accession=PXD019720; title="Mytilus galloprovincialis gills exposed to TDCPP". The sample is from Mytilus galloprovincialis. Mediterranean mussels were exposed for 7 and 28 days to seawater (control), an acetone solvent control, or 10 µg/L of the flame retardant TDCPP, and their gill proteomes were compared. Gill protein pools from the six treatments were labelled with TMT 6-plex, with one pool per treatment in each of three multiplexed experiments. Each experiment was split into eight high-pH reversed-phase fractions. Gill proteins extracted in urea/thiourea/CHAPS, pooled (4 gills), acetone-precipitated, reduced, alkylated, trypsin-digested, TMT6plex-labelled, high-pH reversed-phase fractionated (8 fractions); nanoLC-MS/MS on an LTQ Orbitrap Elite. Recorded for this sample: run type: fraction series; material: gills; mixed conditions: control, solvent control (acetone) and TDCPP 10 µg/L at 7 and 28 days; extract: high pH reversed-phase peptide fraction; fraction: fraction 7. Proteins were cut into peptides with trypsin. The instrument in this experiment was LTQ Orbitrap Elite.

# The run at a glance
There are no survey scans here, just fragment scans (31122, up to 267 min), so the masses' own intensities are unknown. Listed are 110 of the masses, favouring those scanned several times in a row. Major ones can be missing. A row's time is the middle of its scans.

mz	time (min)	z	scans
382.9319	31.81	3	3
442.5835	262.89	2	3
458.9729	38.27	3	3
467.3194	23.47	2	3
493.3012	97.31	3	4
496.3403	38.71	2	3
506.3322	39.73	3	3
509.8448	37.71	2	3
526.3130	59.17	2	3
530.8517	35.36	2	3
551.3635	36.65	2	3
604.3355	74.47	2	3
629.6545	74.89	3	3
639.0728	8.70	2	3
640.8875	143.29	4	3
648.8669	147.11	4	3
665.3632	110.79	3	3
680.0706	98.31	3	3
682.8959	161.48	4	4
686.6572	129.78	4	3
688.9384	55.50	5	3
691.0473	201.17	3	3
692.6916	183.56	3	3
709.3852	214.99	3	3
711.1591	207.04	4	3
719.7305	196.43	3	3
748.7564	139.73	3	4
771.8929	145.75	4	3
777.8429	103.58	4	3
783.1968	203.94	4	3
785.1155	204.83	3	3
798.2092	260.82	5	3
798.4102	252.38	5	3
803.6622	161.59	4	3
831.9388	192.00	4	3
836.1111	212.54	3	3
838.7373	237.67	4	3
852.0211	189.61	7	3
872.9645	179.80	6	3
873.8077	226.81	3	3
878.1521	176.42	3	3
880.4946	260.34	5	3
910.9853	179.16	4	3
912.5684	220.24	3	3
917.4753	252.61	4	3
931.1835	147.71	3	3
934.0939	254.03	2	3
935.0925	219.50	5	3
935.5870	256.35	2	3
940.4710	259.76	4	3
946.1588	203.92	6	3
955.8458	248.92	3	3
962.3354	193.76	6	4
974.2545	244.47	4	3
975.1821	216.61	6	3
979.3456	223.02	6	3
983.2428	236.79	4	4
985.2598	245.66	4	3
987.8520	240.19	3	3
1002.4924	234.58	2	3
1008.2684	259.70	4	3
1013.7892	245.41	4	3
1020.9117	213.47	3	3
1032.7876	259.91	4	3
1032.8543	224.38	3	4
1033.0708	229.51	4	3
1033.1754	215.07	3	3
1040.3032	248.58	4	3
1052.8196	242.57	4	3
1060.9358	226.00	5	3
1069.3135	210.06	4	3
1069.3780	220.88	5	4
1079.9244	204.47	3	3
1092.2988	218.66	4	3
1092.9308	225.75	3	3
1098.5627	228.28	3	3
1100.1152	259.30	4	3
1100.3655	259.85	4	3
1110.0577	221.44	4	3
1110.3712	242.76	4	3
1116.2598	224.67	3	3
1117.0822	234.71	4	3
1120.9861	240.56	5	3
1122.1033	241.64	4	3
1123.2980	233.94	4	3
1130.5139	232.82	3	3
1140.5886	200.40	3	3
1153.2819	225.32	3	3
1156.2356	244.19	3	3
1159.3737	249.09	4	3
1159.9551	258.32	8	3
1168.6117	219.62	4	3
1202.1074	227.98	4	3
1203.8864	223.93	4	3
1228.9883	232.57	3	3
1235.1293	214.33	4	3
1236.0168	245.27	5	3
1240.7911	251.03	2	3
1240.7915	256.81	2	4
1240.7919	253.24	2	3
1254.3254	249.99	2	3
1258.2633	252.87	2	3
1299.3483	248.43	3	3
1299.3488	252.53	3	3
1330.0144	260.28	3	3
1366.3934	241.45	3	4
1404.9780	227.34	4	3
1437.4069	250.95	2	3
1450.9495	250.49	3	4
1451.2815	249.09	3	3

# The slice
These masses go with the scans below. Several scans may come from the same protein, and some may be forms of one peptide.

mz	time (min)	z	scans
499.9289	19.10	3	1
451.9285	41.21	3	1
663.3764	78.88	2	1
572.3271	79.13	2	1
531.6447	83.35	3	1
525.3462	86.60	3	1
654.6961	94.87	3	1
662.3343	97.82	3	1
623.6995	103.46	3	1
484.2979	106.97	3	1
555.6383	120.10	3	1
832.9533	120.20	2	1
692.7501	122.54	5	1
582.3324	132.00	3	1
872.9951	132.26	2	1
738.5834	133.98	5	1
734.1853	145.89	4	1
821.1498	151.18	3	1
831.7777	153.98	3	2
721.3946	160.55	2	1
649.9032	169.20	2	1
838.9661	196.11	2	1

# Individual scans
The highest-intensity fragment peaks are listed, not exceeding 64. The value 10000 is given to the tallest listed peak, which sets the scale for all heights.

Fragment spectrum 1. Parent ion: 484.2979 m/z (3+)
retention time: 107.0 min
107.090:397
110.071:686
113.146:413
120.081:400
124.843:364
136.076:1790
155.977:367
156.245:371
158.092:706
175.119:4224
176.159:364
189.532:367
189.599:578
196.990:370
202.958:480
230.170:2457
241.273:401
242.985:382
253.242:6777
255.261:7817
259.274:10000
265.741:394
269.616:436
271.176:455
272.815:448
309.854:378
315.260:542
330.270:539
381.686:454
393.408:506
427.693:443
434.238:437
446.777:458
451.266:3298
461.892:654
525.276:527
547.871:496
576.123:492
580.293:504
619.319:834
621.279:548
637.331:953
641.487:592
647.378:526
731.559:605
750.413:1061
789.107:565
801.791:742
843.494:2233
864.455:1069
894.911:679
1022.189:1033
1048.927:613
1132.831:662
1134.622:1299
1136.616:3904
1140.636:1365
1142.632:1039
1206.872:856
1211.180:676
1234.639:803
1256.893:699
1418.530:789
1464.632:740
Interpreted peaks:
- 136.076: imm Y
- 158.092: y1-NH3
- 175.119: y1
- 230.170: tag ion
- 271.176: y2-NH3
- 434.238: y3-NH3
- 451.266: y3
- 619.319: y5-H2O
- 637.331: y5
- 750.413: y6
- 864.455: y7
Matches:
#1 [TMT6plex]-K[TMT6plex]NLADYLR	99%

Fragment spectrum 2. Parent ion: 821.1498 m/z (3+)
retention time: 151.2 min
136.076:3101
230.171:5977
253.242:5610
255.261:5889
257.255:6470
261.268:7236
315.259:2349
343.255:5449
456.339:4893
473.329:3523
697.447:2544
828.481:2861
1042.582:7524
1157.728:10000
Interpreted peaks:
- 136.076: imm Y
- 230.171: tag ion
- 315.259: a1
- 343.255: b1
- 456.339: b2
- 473.329: y2
- 697.447: b5
- 828.481: b6
- 1042.582: b8
- 1157.728: y6
Matches:
#1 [TMT6plex]-LIPSGMVDYVPTEK[TMT6plex]PK[TMT6plex]	90%

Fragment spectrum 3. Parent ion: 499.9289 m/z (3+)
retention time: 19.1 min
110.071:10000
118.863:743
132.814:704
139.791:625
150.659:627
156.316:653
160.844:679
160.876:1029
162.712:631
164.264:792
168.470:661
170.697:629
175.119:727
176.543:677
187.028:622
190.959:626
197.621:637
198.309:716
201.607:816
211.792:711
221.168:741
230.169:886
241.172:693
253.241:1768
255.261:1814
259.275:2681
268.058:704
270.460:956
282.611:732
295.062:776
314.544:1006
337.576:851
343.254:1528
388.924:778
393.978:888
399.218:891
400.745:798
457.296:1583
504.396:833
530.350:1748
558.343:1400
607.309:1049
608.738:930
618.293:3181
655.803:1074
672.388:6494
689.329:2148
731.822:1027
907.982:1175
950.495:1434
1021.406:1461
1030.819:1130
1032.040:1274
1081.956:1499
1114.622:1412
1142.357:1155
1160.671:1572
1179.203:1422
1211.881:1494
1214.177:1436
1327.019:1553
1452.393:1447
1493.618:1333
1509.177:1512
Interpreted peaks:
- 110.071: imm H
- 175.119: y1
- 230.169: tag ion
- 343.254: b1
- 457.296: b2
- 530.350: a3
- 558.343: b3
- 618.293: y5
- 672.388: b4
- 689.329: y6
Matches:
#1 [TMT6plex]-INTNHANNQSR	99%

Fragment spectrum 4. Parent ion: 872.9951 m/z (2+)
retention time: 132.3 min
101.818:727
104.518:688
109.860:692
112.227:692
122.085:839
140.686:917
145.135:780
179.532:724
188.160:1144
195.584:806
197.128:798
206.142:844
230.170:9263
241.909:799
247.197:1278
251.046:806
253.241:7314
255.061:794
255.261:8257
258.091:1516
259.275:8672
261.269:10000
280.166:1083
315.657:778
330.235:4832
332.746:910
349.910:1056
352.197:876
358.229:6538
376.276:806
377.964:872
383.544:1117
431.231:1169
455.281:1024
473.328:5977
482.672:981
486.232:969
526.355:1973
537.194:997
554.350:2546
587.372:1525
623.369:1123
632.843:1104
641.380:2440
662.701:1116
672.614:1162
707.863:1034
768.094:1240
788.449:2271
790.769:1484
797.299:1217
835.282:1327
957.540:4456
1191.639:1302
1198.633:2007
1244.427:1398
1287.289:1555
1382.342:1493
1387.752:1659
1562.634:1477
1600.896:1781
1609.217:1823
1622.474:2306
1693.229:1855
Interpreted peaks:
- 230.170: tag ion
- 330.235: a1
- 358.229: b1
- 376.276: y1
- 431.231: PVSF internal
- 455.281: b2
- 473.328: y2
- 526.355: a3
- 554.350: b3
- 587.372: y3
- 623.369: b4-H2O
- 641.380: b4
- 788.449: b5
- 957.540: y6
- 1191.639: y8
- 1387.752: y10
Matches:
#1 [TMT6plex]-QPVSFPC[Carbamidomethyl]INPK[TMT6plex]	99%

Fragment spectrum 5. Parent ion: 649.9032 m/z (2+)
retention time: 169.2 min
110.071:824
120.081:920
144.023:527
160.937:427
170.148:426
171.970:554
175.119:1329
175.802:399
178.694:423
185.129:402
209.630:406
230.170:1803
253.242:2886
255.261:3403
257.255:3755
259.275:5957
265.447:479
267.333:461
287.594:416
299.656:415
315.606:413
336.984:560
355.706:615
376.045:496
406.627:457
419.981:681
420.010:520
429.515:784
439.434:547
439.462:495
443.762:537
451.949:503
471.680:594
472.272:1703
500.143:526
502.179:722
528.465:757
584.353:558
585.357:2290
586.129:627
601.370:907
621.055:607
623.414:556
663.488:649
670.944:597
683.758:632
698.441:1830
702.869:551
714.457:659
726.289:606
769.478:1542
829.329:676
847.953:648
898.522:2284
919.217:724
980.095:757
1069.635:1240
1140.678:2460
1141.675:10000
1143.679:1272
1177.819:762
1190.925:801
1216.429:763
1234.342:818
Interpreted peaks:
- 175.119: y1
- 230.170: tag ion
- 472.272: b3
- 585.357: b4
- 601.370: y5
- 698.441: b5
- 714.457: y6
- 769.478: b6
- 898.522: b7
Matches:
#1 [TMT6plex]-GNAILAELLR	99%

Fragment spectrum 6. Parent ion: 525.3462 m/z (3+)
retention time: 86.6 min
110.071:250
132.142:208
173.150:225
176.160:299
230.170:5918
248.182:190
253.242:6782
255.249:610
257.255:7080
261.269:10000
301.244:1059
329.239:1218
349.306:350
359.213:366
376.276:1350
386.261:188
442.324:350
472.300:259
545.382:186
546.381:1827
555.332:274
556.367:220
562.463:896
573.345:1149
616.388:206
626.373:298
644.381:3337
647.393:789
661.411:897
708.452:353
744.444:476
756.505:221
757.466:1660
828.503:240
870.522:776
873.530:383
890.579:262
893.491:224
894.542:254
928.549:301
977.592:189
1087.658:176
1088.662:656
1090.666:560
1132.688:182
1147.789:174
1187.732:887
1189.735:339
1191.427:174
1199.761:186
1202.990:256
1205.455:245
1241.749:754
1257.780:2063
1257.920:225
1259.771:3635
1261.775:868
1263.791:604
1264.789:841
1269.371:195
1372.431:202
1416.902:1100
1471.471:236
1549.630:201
Interpreted peaks:
- 230.170: tag ion
- 301.244: a1
- 329.239: b1
- 376.276: y1
- 442.324: b2
- 546.381: y3
- 556.367: b3
- 644.381: y4-NH3
- 661.411: y4
Matches:
#1 [TMT6plex]-VINK[TMT6plex]DGIK[TMT6plex]	99%

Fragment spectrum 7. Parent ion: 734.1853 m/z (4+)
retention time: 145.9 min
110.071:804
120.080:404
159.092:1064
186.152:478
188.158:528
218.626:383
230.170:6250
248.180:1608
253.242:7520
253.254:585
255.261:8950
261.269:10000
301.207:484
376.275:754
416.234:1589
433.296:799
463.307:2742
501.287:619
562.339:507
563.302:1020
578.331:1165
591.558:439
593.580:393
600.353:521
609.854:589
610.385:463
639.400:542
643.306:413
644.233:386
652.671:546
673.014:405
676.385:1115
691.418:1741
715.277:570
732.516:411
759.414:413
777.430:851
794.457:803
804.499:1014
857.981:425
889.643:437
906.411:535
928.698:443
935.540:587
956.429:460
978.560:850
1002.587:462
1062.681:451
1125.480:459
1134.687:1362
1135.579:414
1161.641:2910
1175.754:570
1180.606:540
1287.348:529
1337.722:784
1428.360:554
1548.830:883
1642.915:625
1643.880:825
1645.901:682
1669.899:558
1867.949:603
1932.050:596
Interpreted peaks:
- 120.080: imm F
- 230.170: tag ion
- 301.207: b1
- 376.275: y1
- 416.234: b2
- 463.307: y2
- 563.302: b3
- 578.331: y3
- 639.400: K[TMT6plex]PPS internal
- 676.385: b4
- 691.418: y4
- 777.430: b5
- 794.457: y10-H2O 2+
- 804.499: y5
- 935.540: y6
- 1134.687: b6
- 1161.641: y8
Matches:
#1 [TMT6plex]-ADFLTK[TMT6plex]PPSK[TMT6plex]PEMILDSK[TMT6plex]	99%

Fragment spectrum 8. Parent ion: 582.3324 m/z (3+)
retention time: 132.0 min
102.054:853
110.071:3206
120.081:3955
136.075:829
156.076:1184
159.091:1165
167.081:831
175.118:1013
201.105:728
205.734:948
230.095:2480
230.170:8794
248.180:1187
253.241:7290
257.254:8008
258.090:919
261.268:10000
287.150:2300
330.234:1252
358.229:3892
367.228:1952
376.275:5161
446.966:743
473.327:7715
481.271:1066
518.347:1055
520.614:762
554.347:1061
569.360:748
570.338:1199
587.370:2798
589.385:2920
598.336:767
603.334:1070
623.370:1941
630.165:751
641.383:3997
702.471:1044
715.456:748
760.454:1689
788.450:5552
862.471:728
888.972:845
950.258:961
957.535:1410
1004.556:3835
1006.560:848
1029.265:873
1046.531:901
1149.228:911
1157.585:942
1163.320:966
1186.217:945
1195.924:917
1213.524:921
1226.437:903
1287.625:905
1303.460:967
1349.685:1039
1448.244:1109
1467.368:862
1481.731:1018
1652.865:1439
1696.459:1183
Same neutral mass as scan 4, in a different charge state and at about the same time. Recurring here: that scan's b1, b3, b4, b5, y1, y2, y3 and y6.
Interpreted peaks:
- 120.081: imm F
- 230.170: tag ion
- 330.234: a1
- 358.229: b1
- 376.275: y1
- 473.327: y2
- 554.347: b3
- 569.360: y3-H2O
- 570.338: y3-NH3
- 587.370: y3
- 623.370: b4-H2O
- 641.383: b4
- 760.454: a5
- 788.450: b5
- 957.535: y6
Matches:
#1 [TMT6plex]-QPVSFPC[Carbamidomethyl]INPK[TMT6plex]	99%

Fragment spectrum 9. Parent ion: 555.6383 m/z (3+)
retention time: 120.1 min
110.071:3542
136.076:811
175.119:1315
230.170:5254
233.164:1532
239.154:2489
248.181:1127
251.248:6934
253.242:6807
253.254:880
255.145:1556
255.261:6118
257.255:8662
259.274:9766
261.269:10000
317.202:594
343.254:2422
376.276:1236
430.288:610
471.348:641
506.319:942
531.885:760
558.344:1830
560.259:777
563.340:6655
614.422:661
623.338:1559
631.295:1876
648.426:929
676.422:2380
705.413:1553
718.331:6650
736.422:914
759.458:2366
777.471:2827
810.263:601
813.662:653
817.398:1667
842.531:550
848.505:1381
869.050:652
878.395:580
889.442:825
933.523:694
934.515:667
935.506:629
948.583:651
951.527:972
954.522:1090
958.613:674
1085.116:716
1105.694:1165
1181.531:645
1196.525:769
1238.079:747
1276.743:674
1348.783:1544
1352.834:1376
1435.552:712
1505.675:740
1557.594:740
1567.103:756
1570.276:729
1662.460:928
Interpreted peaks:
- 136.076: imm Y
- 175.119: y1
- 230.170: tag ion
- 255.145: y2-NH3
- 343.254: b1
- 506.319: b2
- 560.259: y4
- 563.340: b3
- 631.295: y5
- 648.426: a4
- 676.422: b4
- 718.331: y6
- 759.458: b5-H2O
- 777.471: b5
- 817.398: y7
- 848.505: b6
Matches:
#1 [TMT6plex]-LYGITAVSAQC[Carbamidomethyl]PR	99%

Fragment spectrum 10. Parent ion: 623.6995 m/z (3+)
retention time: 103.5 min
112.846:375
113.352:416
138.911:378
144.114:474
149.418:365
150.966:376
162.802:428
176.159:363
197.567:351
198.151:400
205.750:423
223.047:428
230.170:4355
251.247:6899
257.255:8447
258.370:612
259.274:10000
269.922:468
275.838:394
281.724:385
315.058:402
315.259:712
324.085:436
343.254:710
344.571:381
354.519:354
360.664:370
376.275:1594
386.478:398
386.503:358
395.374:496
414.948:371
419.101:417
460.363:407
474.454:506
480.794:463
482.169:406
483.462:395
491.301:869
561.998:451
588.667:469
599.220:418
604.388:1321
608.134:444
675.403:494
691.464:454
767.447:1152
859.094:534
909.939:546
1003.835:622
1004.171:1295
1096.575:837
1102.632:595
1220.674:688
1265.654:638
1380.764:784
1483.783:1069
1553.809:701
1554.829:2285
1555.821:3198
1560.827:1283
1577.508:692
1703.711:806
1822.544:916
Interpreted peaks:
- 230.170: tag ion
- 376.275: y1
- 491.301: y2
- 604.388: y3
- 767.447: y4
- 1096.575: y8
- 1102.632: b6
Matches:
#1 [TMT6plex]-WK[TMT6plex]GGNTYLDK[TMT6plex]	90%

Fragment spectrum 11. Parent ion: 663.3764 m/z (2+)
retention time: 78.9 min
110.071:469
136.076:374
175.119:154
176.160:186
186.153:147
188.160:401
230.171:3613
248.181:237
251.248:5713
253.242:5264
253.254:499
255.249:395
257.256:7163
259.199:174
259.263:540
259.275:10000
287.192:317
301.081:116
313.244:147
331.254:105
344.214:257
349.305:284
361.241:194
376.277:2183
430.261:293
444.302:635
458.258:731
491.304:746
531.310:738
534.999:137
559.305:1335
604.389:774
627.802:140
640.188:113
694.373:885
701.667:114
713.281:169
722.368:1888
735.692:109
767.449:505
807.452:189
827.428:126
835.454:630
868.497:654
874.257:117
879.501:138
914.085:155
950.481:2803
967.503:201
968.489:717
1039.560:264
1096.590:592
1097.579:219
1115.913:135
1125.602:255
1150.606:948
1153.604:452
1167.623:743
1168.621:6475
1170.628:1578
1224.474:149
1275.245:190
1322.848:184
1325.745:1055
Against scan 10, the neutral mass is about 543.34 Da lighter. Shared peaks include that scan's y1, y2, y3 and y4. Shifted by that mass: that scan's b6 to 559.305 (b4 here).
Interpreted peaks:
- 136.076: imm Y
- 230.171: tag ion
- 259.199: a1
- 287.192: b1
- 344.214: b2
- 376.277: y1
- 430.261: a3
- 458.258: b3
- 491.304: y2
- 531.310: a4
- 559.305: b4
- 604.389: y3
- 694.373: a5
- 722.368: b5
- 767.449: y4
- 807.452: a6
- 835.454: b6
- 868.497: y5
- 950.481: b7
- 1039.560: y7
- 1325.745: precursor
Matches:
#1 [TMT6plex]-GGNTYLDK[TMT6plex]	99%

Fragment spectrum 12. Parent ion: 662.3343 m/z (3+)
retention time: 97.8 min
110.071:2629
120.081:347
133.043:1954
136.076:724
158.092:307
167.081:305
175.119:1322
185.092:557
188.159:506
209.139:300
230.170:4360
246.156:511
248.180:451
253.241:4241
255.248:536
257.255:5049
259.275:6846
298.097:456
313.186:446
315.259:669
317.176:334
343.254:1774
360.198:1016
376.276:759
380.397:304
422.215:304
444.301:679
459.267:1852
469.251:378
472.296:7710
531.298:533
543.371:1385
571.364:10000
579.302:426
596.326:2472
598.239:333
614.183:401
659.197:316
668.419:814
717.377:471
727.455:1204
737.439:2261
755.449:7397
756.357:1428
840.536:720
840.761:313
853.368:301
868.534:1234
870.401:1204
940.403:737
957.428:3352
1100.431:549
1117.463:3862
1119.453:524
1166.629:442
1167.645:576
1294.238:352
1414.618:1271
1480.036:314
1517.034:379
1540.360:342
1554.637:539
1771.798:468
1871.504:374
Interpreted peaks:
- 110.071: imm H
- 133.043: imm C(cam)
- 158.092: y1-NH3
- 167.081: PS-H2O internal
- 175.119: y1
- 185.092: PS internal
- 230.170: tag ion
- 246.156: y2
- 298.097: C[Carbamidomethyl]H internal
- 315.259: a1
- 343.254: b1
- 360.198: y3
- 422.215: HVNA internal
- 444.301: a2
- 459.267: y4
- 472.296: b2
- 543.371: a3
- 571.364: b3
- 579.302: y5-NH3
- 596.326: y5
- 668.419: b4
- 727.455: a5
- 737.439: b5-H2O
- 755.449: b5
- 756.357: y6
- 840.536: a6
- 853.368: y7-NH3
- 868.534: b6
- 870.401: y7
- 940.403: y8-NH3
- 957.428: y8
- 1100.431: y9-NH3
- 1117.463: y9
- 1414.618: y12
Matches:
#1 [TMT6plex]-IEVPSIC[Carbamidomethyl]SNC[Carbamidomethyl]HVNAR	99%

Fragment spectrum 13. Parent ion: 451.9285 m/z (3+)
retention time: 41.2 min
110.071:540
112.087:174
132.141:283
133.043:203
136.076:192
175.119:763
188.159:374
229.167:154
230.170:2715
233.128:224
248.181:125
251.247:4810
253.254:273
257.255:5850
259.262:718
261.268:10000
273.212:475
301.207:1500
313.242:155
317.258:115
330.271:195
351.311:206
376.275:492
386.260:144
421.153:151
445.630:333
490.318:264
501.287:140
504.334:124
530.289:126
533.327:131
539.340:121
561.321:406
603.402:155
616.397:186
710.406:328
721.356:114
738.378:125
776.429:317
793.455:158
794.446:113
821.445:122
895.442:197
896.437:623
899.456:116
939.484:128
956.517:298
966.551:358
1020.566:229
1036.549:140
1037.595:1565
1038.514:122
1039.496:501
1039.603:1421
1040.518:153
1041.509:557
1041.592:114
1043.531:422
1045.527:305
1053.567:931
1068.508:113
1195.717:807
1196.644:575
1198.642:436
Interpreted peaks:
- 112.087: imm R-NH3
- 133.043: imm C(cam)
- 136.076: imm Y
- 175.119: y1
- 230.170: tag ion
- 273.212: a1
- 301.207: b1
- 533.327: a3
- 561.321: b3
- 616.397: y3-NH3
- 721.356: b4
- 776.429: y4-NH3
- 793.455: y4
- 939.484: y5-NH3
- 956.517: y5
- 1036.549: y6-NH3
- 1053.567: y6
Matches:
#1 [TMT6plex]-APYC[Carbamidomethyl]K[TMT6plex]TR	90%

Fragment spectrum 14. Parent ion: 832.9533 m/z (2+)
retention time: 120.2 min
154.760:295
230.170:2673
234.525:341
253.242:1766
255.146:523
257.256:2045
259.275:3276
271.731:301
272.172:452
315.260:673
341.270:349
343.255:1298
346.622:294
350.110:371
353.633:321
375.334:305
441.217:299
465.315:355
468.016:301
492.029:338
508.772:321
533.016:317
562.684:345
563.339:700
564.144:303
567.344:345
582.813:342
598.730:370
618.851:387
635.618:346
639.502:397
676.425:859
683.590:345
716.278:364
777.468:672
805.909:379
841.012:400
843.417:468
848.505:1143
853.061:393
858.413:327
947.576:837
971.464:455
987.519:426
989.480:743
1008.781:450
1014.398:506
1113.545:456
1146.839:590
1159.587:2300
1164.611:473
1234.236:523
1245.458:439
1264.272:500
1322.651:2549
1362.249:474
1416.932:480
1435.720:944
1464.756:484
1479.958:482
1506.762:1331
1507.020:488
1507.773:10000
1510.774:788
Same neutral mass as scan 9, in a different charge state and at about the same time. The peaks in common include that scan's b1, b3, b4, b5 and b6.
Interpreted peaks:
- 230.170: tag ion
- 255.146: y2-NH3
- 272.172: y2
- 315.260: a1
- 343.255: b1
- 563.339: b3
- 676.425: b4
- 777.468: b5
- 848.505: b6
- 947.576: b7
- 971.464: y9-H2O
- 989.480: y9
- 1159.587: y11
- 1322.651: y12
Matches:
#1 [TMT6plex]-LYGITAVSAQC[Carbamidomethyl]PR	99%

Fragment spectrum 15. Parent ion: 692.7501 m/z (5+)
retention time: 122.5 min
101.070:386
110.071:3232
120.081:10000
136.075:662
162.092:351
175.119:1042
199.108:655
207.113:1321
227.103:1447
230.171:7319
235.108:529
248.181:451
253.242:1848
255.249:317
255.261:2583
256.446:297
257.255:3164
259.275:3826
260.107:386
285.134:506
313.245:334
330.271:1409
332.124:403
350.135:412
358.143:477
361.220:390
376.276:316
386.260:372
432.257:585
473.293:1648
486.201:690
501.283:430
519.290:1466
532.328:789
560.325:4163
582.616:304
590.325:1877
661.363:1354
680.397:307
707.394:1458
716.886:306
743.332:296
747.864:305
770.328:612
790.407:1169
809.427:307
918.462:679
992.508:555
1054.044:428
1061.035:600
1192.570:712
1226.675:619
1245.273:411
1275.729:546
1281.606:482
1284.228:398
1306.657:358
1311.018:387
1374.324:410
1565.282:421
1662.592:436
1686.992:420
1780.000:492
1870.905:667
Interpreted peaks:
- 101.070: imm Q
- 110.071: imm H
- 120.081: imm F
- 136.075: imm Y
- 175.119: y1
- 199.108: PE-CO internal
- 207.113: a2
- 227.103: PE internal
- 230.171: tag ion
- 235.108: b2
- 260.107: MQ internal
- 285.134: FH internal
- 332.124: b3-H2O
- 350.135: b3
- 358.143: PEM internal
- 361.220: y3
- 432.257: y4
- 473.293: DK[TMT6plex] internal
- 486.201: PEMQ internal
- 501.283: y5-H2O
- 519.290: y5
- 560.325: SDK[TMT6plex] internal
- 590.325: y6
- 661.363: y7
- 707.394: b4
- 770.328: PEMQFH internal
- 790.407: y8
- 918.462: y9
- 992.508: y16 2+
- 1061.035: y17 2+
- 1275.729: y10
Matches:
#1 FSDK[TMT6plex]PEMQFHLTDYTDK[TMT6plex]QEAASAVSR	99%

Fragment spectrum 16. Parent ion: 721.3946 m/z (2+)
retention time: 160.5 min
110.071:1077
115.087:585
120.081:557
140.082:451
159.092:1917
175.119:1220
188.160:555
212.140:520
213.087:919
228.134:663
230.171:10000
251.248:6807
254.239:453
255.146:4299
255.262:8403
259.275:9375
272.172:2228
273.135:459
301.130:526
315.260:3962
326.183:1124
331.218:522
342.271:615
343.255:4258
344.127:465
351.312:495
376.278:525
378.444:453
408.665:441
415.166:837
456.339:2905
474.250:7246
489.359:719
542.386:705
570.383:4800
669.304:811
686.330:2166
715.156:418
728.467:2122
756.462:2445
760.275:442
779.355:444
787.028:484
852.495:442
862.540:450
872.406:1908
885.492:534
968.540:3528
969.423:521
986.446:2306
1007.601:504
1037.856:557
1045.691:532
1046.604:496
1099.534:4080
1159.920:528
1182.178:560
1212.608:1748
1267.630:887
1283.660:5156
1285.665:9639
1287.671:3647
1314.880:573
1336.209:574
Interpreted peaks:
- 159.092: imm W
- 175.119: y1
- 213.087: PD internal
- 228.134: IN internal
- 230.171: tag ion
- 255.146: y2-NH3
- 272.172: y2
- 273.135: NW-CO internal
- 301.130: NW internal
- 315.260: a1
- 326.183: y3-NH3
- 343.255: b1
- 344.127: PDM internal
- 415.166: PDMA internal
- 456.339: b2
- 474.250: y4
- 542.386: a3
- 570.383: b3
- 669.304: y6-NH3
- 686.330: y6
- 728.467: a4
- 756.462: b4
- 872.406: y7
- 968.540: b6
- 969.423: y8-NH3
- 986.446: y8
- 1099.534: y9
Matches:
#1 [TMT6plex]-IINWPDMAPR	99%

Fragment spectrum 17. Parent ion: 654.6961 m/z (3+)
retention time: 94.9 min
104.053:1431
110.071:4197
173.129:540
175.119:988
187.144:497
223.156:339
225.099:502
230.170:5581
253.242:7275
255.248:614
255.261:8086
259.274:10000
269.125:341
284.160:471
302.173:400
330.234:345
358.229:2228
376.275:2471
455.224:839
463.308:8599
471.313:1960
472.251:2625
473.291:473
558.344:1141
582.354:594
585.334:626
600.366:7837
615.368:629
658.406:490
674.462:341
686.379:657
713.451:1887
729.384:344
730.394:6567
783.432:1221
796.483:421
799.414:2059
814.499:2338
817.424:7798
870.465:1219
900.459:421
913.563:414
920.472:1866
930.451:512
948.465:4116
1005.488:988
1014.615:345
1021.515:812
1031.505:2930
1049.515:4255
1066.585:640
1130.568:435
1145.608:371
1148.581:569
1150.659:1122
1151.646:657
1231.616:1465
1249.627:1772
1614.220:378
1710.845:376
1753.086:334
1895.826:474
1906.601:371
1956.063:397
Interpreted peaks:
- 104.053: imm M
- 110.071: imm H
- 225.099: HS internal
- 230.170: tag ion
- 284.160: TVT-H2O internal
- 302.173: TVT internal
- 330.234: a1
- 358.229: b1
- 376.275: y1
- 463.308: y2
- 471.313: b2
- 558.344: b3
- 582.354: y3-H2O
- 600.366: y3
- 615.368: b4
- 713.451: y4
- 730.394: b5
- 796.483: y5-H2O
- 799.414: b6-H2O
- 814.499: y5
- 817.424: b6
- 913.563: y6
- 920.472: a7
- 930.451: b7-H2O
- 948.465: b7
- 1014.615: y7
- 1021.515: a8
- 1031.505: b8-H2O
- 1049.515: b8
- 1130.568: b9-H2O
- 1148.581: b9
- 1231.616: b10-H2O
- 1249.627: b10
Matches:
#1 [TMT6plex]-QISGDSMTVTIHSK[TMT6plex]	99%

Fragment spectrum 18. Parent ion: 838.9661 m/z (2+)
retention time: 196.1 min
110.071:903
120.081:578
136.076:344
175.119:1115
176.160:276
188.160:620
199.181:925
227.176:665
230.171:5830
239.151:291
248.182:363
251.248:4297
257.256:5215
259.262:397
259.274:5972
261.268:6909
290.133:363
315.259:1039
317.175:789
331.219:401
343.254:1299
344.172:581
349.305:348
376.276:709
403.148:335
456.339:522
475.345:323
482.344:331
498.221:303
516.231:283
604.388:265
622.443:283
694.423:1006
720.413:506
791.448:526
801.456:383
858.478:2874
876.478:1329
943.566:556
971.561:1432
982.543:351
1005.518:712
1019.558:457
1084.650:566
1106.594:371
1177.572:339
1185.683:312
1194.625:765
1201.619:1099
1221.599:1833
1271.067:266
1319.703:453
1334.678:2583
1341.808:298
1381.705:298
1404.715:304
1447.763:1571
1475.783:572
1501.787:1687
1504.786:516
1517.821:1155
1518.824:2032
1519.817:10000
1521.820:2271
Interpreted peaks:
- 175.119: y1
- 230.171: tag ion
- 315.259: a1
- 343.254: b1
- 344.172: y2-NH3
- 403.148: SEEG internal
- 456.339: b2
- 801.456: b5
- 858.478: b6
- 876.478: y7
- 943.566: a7
- 971.561: b7
- 1005.518: y8
- 1084.650: b8
- 1185.683: b9
- 1221.599: y10
- 1334.678: y11
Matches:
#1 [TMT6plex]-IISEEGILTMWR	99%

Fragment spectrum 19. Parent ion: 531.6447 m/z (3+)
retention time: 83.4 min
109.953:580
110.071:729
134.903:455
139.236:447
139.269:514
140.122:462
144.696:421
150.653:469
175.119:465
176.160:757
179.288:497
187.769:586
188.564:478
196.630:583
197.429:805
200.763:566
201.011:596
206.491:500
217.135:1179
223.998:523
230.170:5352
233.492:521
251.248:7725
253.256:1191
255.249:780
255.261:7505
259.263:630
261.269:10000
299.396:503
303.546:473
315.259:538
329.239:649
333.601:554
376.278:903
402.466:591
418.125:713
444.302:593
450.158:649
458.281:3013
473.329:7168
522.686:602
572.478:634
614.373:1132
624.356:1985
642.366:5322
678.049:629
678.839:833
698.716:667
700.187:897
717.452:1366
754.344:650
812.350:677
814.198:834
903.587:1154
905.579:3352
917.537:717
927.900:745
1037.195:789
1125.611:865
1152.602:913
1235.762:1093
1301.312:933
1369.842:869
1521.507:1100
Interpreted peaks:
- 110.071: imm H
- 230.170: tag ion
- 329.239: b1
- 376.278: y1
- 458.281: b2
- 473.329: y2
- 614.373: a4
- 624.356: b4-H2O
- 642.366: b4
- 717.452: y4
Matches:
#1 [TMT6plex]-VEPSPHPFPK[TMT6plex]	99%

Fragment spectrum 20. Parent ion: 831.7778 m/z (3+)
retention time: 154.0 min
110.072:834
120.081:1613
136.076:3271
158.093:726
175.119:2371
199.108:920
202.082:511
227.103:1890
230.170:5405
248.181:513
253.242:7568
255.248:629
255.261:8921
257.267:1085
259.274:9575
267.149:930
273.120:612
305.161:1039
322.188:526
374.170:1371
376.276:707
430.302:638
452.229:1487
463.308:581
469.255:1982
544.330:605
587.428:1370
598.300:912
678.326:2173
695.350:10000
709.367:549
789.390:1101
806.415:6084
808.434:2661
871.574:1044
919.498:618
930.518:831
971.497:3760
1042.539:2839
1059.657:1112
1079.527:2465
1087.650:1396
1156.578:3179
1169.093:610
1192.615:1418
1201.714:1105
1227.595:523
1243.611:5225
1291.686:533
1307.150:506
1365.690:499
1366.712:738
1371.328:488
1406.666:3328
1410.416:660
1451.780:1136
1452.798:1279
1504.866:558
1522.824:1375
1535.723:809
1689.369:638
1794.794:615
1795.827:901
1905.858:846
Interpreted peaks:
- 120.081: imm F
- 136.076: imm Y
- 158.093: y1-NH3
- 175.119: y1
- 199.108: PE-CO internal
- 202.082: NS internal
- 227.103: PE internal
- 230.170: tag ion
- 273.120: SNA internal
- 305.161: y2-NH3
- 322.188: y2
- 374.170: PEF internal
- 452.229: y3-NH3
- 469.255: y3
- 544.330: b6 2+
- 587.428: b1
- 598.300: y4
- 678.326: y5-NH3
- 695.350: y5
- 808.434: y6
- 871.574: b4
- 971.497: y7
- 1042.539: y8
- 1059.657: a6
- 1087.650: b6
- 1156.578: y9
- 1243.611: y10
- 1406.666: y11
- 1451.780: b9
- 1522.824: b10
- 1535.723: y12
Matches:
#1 [TMT6plex]-K[TMT6plex]IGNSEYSNAYIPEFFR	99%

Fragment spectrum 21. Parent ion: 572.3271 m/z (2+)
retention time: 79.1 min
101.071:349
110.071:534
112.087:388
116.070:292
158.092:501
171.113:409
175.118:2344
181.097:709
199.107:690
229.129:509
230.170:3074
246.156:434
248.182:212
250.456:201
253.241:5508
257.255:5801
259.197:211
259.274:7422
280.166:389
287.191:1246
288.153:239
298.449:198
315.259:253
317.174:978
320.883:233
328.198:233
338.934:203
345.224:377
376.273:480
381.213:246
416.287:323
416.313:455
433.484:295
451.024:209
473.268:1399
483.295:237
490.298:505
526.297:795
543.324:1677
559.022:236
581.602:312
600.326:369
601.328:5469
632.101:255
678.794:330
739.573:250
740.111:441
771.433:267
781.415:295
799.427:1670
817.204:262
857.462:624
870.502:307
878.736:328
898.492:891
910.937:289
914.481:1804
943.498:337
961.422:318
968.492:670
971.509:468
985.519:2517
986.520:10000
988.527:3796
Interpreted peaks:
- 101.071: imm Q
- 112.087: imm R-NH3
- 158.092: y1-NH3
- 175.118: y1
- 229.129: y2-NH3
- 230.170: tag ion
- 246.156: y2
- 259.197: a1
- 287.191: b1
- 328.198: y3-NH3
- 345.224: y3
- 473.268: b2
- 526.297: y5-NH3
- 543.324: y5
- 601.328: b3
- 771.433: a5
- 781.415: b5-H2O
- 799.427: b5
- 857.462: y7
- 870.502: a6
- 898.492: b6
Matches:
#1 [TMT6plex]-GWQPTVAR	99%

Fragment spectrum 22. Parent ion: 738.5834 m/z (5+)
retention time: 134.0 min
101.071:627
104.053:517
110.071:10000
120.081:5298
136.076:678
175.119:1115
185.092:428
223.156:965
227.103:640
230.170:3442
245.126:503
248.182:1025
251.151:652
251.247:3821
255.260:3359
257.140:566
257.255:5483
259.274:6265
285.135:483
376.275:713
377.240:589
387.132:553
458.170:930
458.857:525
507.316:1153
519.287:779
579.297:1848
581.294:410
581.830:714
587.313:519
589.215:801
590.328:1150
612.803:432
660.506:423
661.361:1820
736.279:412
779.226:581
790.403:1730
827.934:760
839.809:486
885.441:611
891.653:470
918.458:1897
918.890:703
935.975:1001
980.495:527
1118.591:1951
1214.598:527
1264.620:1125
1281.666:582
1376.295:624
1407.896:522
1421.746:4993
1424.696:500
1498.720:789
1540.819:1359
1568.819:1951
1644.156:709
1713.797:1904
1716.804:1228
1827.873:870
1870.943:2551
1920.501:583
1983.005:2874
Compared with scan 15, this peptide measures about 229.17 Da heavier. Shared peaks include scan 15's y1, y5, y6, y7, y8 and y9. Moved by the same mass: scan 15's b3 to 579.297.
Interpreted peaks:
- 101.071: imm Q
- 104.053: imm M
- 110.071: imm H
- 120.081: imm F
- 136.076: imm Y
- 175.119: y1
- 223.156: HL-CO internal
- 227.103: PE internal
- 230.170: tag ion
- 245.126: y2-NH3
- 251.151: HL internal
- 257.140: FH-CO internal
- 285.135: FH internal
- 377.240: b1
- 519.287: y5
- 579.297: b3
- 581.830: b6 2+
- 590.328: y6
- 661.361: y7
- 790.403: y8
- 827.934: y13 2+
- 885.441: y14 2+
- 918.458: y9
- 935.975: y15 2+
- 1421.746: b8
- 1540.819: a9
- 1568.819: b9
- 1870.943: y15
Matches:
#1 [TMT6plex]-FSDK[TMT6plex]PEMQFHLTDYTDK[TMT6plex]QEAASAVSR	99%

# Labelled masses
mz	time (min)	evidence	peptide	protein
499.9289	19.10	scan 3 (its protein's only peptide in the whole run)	[TMT6plex]-INTNHANNQSR	Uncharacterized protein (A0A8B6F2U8) (rests on one peptide)
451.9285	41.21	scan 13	[TMT6plex]-APYC[Carbamidomethyl]K[TMT6plex]TR	VWFA domain-containing protein (A0A8B6CB10)
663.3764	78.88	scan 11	[TMT6plex]-GGNTYLDK[TMT6plex]	VWFA domain-containing protein (A0A8B6CB10)
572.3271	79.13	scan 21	[TMT6plex]-GWQPTVAR	Solute carrier family 25 (Mitochondrial oxoglutarate transporter), member 11 (A0A8B6HFA9)
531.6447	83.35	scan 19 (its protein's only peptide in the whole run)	[TMT6plex]-VEPSPHPFPK[TMT6plex]	Uncharacterized protein (A0A8B6HI30) (rests on one peptide)
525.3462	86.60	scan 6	[TMT6plex]-VINK[TMT6plex]DGIK[TMT6plex]	Proteasome subunit beta (A0A8B6CK07)
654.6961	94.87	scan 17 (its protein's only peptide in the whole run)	[TMT6plex]-QISGDSMTVTIHSK[TMT6plex]	Cytosolic fatty-acid binding proteins domain-containing protein (A0A8B6HHV6) (rests on one peptide)
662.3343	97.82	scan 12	[TMT6plex]-IEVPSIC[Carbamidomethyl]SNC[Carbamidomethyl]HVNAR	Nidogen (Entactin) (A0A8B6DPC7)
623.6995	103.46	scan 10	[TMT6plex]-WK[TMT6plex]GGNTYLDK[TMT6plex]	VWFA domain-containing protein (A0A8B6CB10)
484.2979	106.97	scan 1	[TMT6plex]-K[TMT6plex]NLADYLR	Proteasome subunit beta (A0A8B6CK07)
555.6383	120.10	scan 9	[TMT6plex]-LYGITAVSAQC[Carbamidomethyl]PR	Nidogen (Entactin) (A0A8B6DPC7)
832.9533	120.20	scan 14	[TMT6plex]-LYGITAVSAQC[Carbamidomethyl]PR	Nidogen (Entactin) (A0A8B6DPC7)
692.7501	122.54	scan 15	FSDK[TMT6plex]PEMQFHLTDYTDK[TMT6plex]QEAASAVSR	VWFA domain-containing protein (A0A8B6CB10)
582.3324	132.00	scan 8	[TMT6plex]-QPVSFPC[Carbamidomethyl]INPK[TMT6plex]	Copine-3 (A0A8B6HA48)
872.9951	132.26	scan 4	[TMT6plex]-QPVSFPC[Carbamidomethyl]INPK[TMT6plex]	Copine-3 (A0A8B6HA48)
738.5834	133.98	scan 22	[TMT6plex]-FSDK[TMT6plex]PEMQFHLTDYTDK[TMT6plex]QEAASAVSR	VWFA domain-containing protein (A0A8B6CB10)
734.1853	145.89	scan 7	[TMT6plex]-ADFLTK[TMT6plex]PPSK[TMT6plex]PEMILDSK[TMT6plex]	Uncharacterized protein (A0A8B6H5N1)
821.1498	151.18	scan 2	[TMT6plex]-LIPSGMVDYVPTEK[TMT6plex]PK[TMT6plex]	PDZ domain-containing protein (A0A8B6EFB2)
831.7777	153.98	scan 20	[TMT6plex]-K[TMT6plex]IGNSEYSNAYIPEFFR	Uncharacterized protein (A0A8B6H5N1)
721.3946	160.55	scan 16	[TMT6plex]-IINWPDMAPR	Uncharacterized protein (A0A8B6H5N1)
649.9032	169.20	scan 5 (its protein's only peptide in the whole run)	[TMT6plex]-GNAILAELLR	WASH complex subunit strumpellin (A0A8B6HKS7) (rests on one peptide)
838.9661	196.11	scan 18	[TMT6plex]-IISEEGILTMWR	Solute carrier family 25 (Mitochondrial oxoglutarate transporter), member 11 (A0A8B6HFA9)

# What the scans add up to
- Scans 1 and 6: 2 peptides of Proteasome subunit beta (MGAL_10B071292, A0A8B6CK07). These scans cover residues 86-93 and 182-189 of its 201 residues.
- Scans 7, 16 and 20: 3 peptides of Uncharacterized protein (MGAL_10B023232, A0A8B6H5N1). These scans cover residues 112-139 and 145-161 of its 680 residues.
- Scans 9, 12 and 14: 2 peptides of Nidogen (Entactin) (MGAL_10B075923, A0A8B6DPC7). These scans cover residues 143-157 and 609-621 of its 667 residues.
- Scans 10, 11, 13, 15 and 22: 4 peptides of VWFA domain-containing protein (MGAL_10B052808, A0A8B6CB10). These scans cover residues 29-35, 306-331 and 334-343 of its 443 residues.
- Scans 18 and 21: 2 peptides of Solute carrier family 25 (Mitochondrial oxoglutarate transporter), member 11 (MGAL_10B026919, A0A8B6HFA9). These scans cover residues 70-89 of its 219 residues.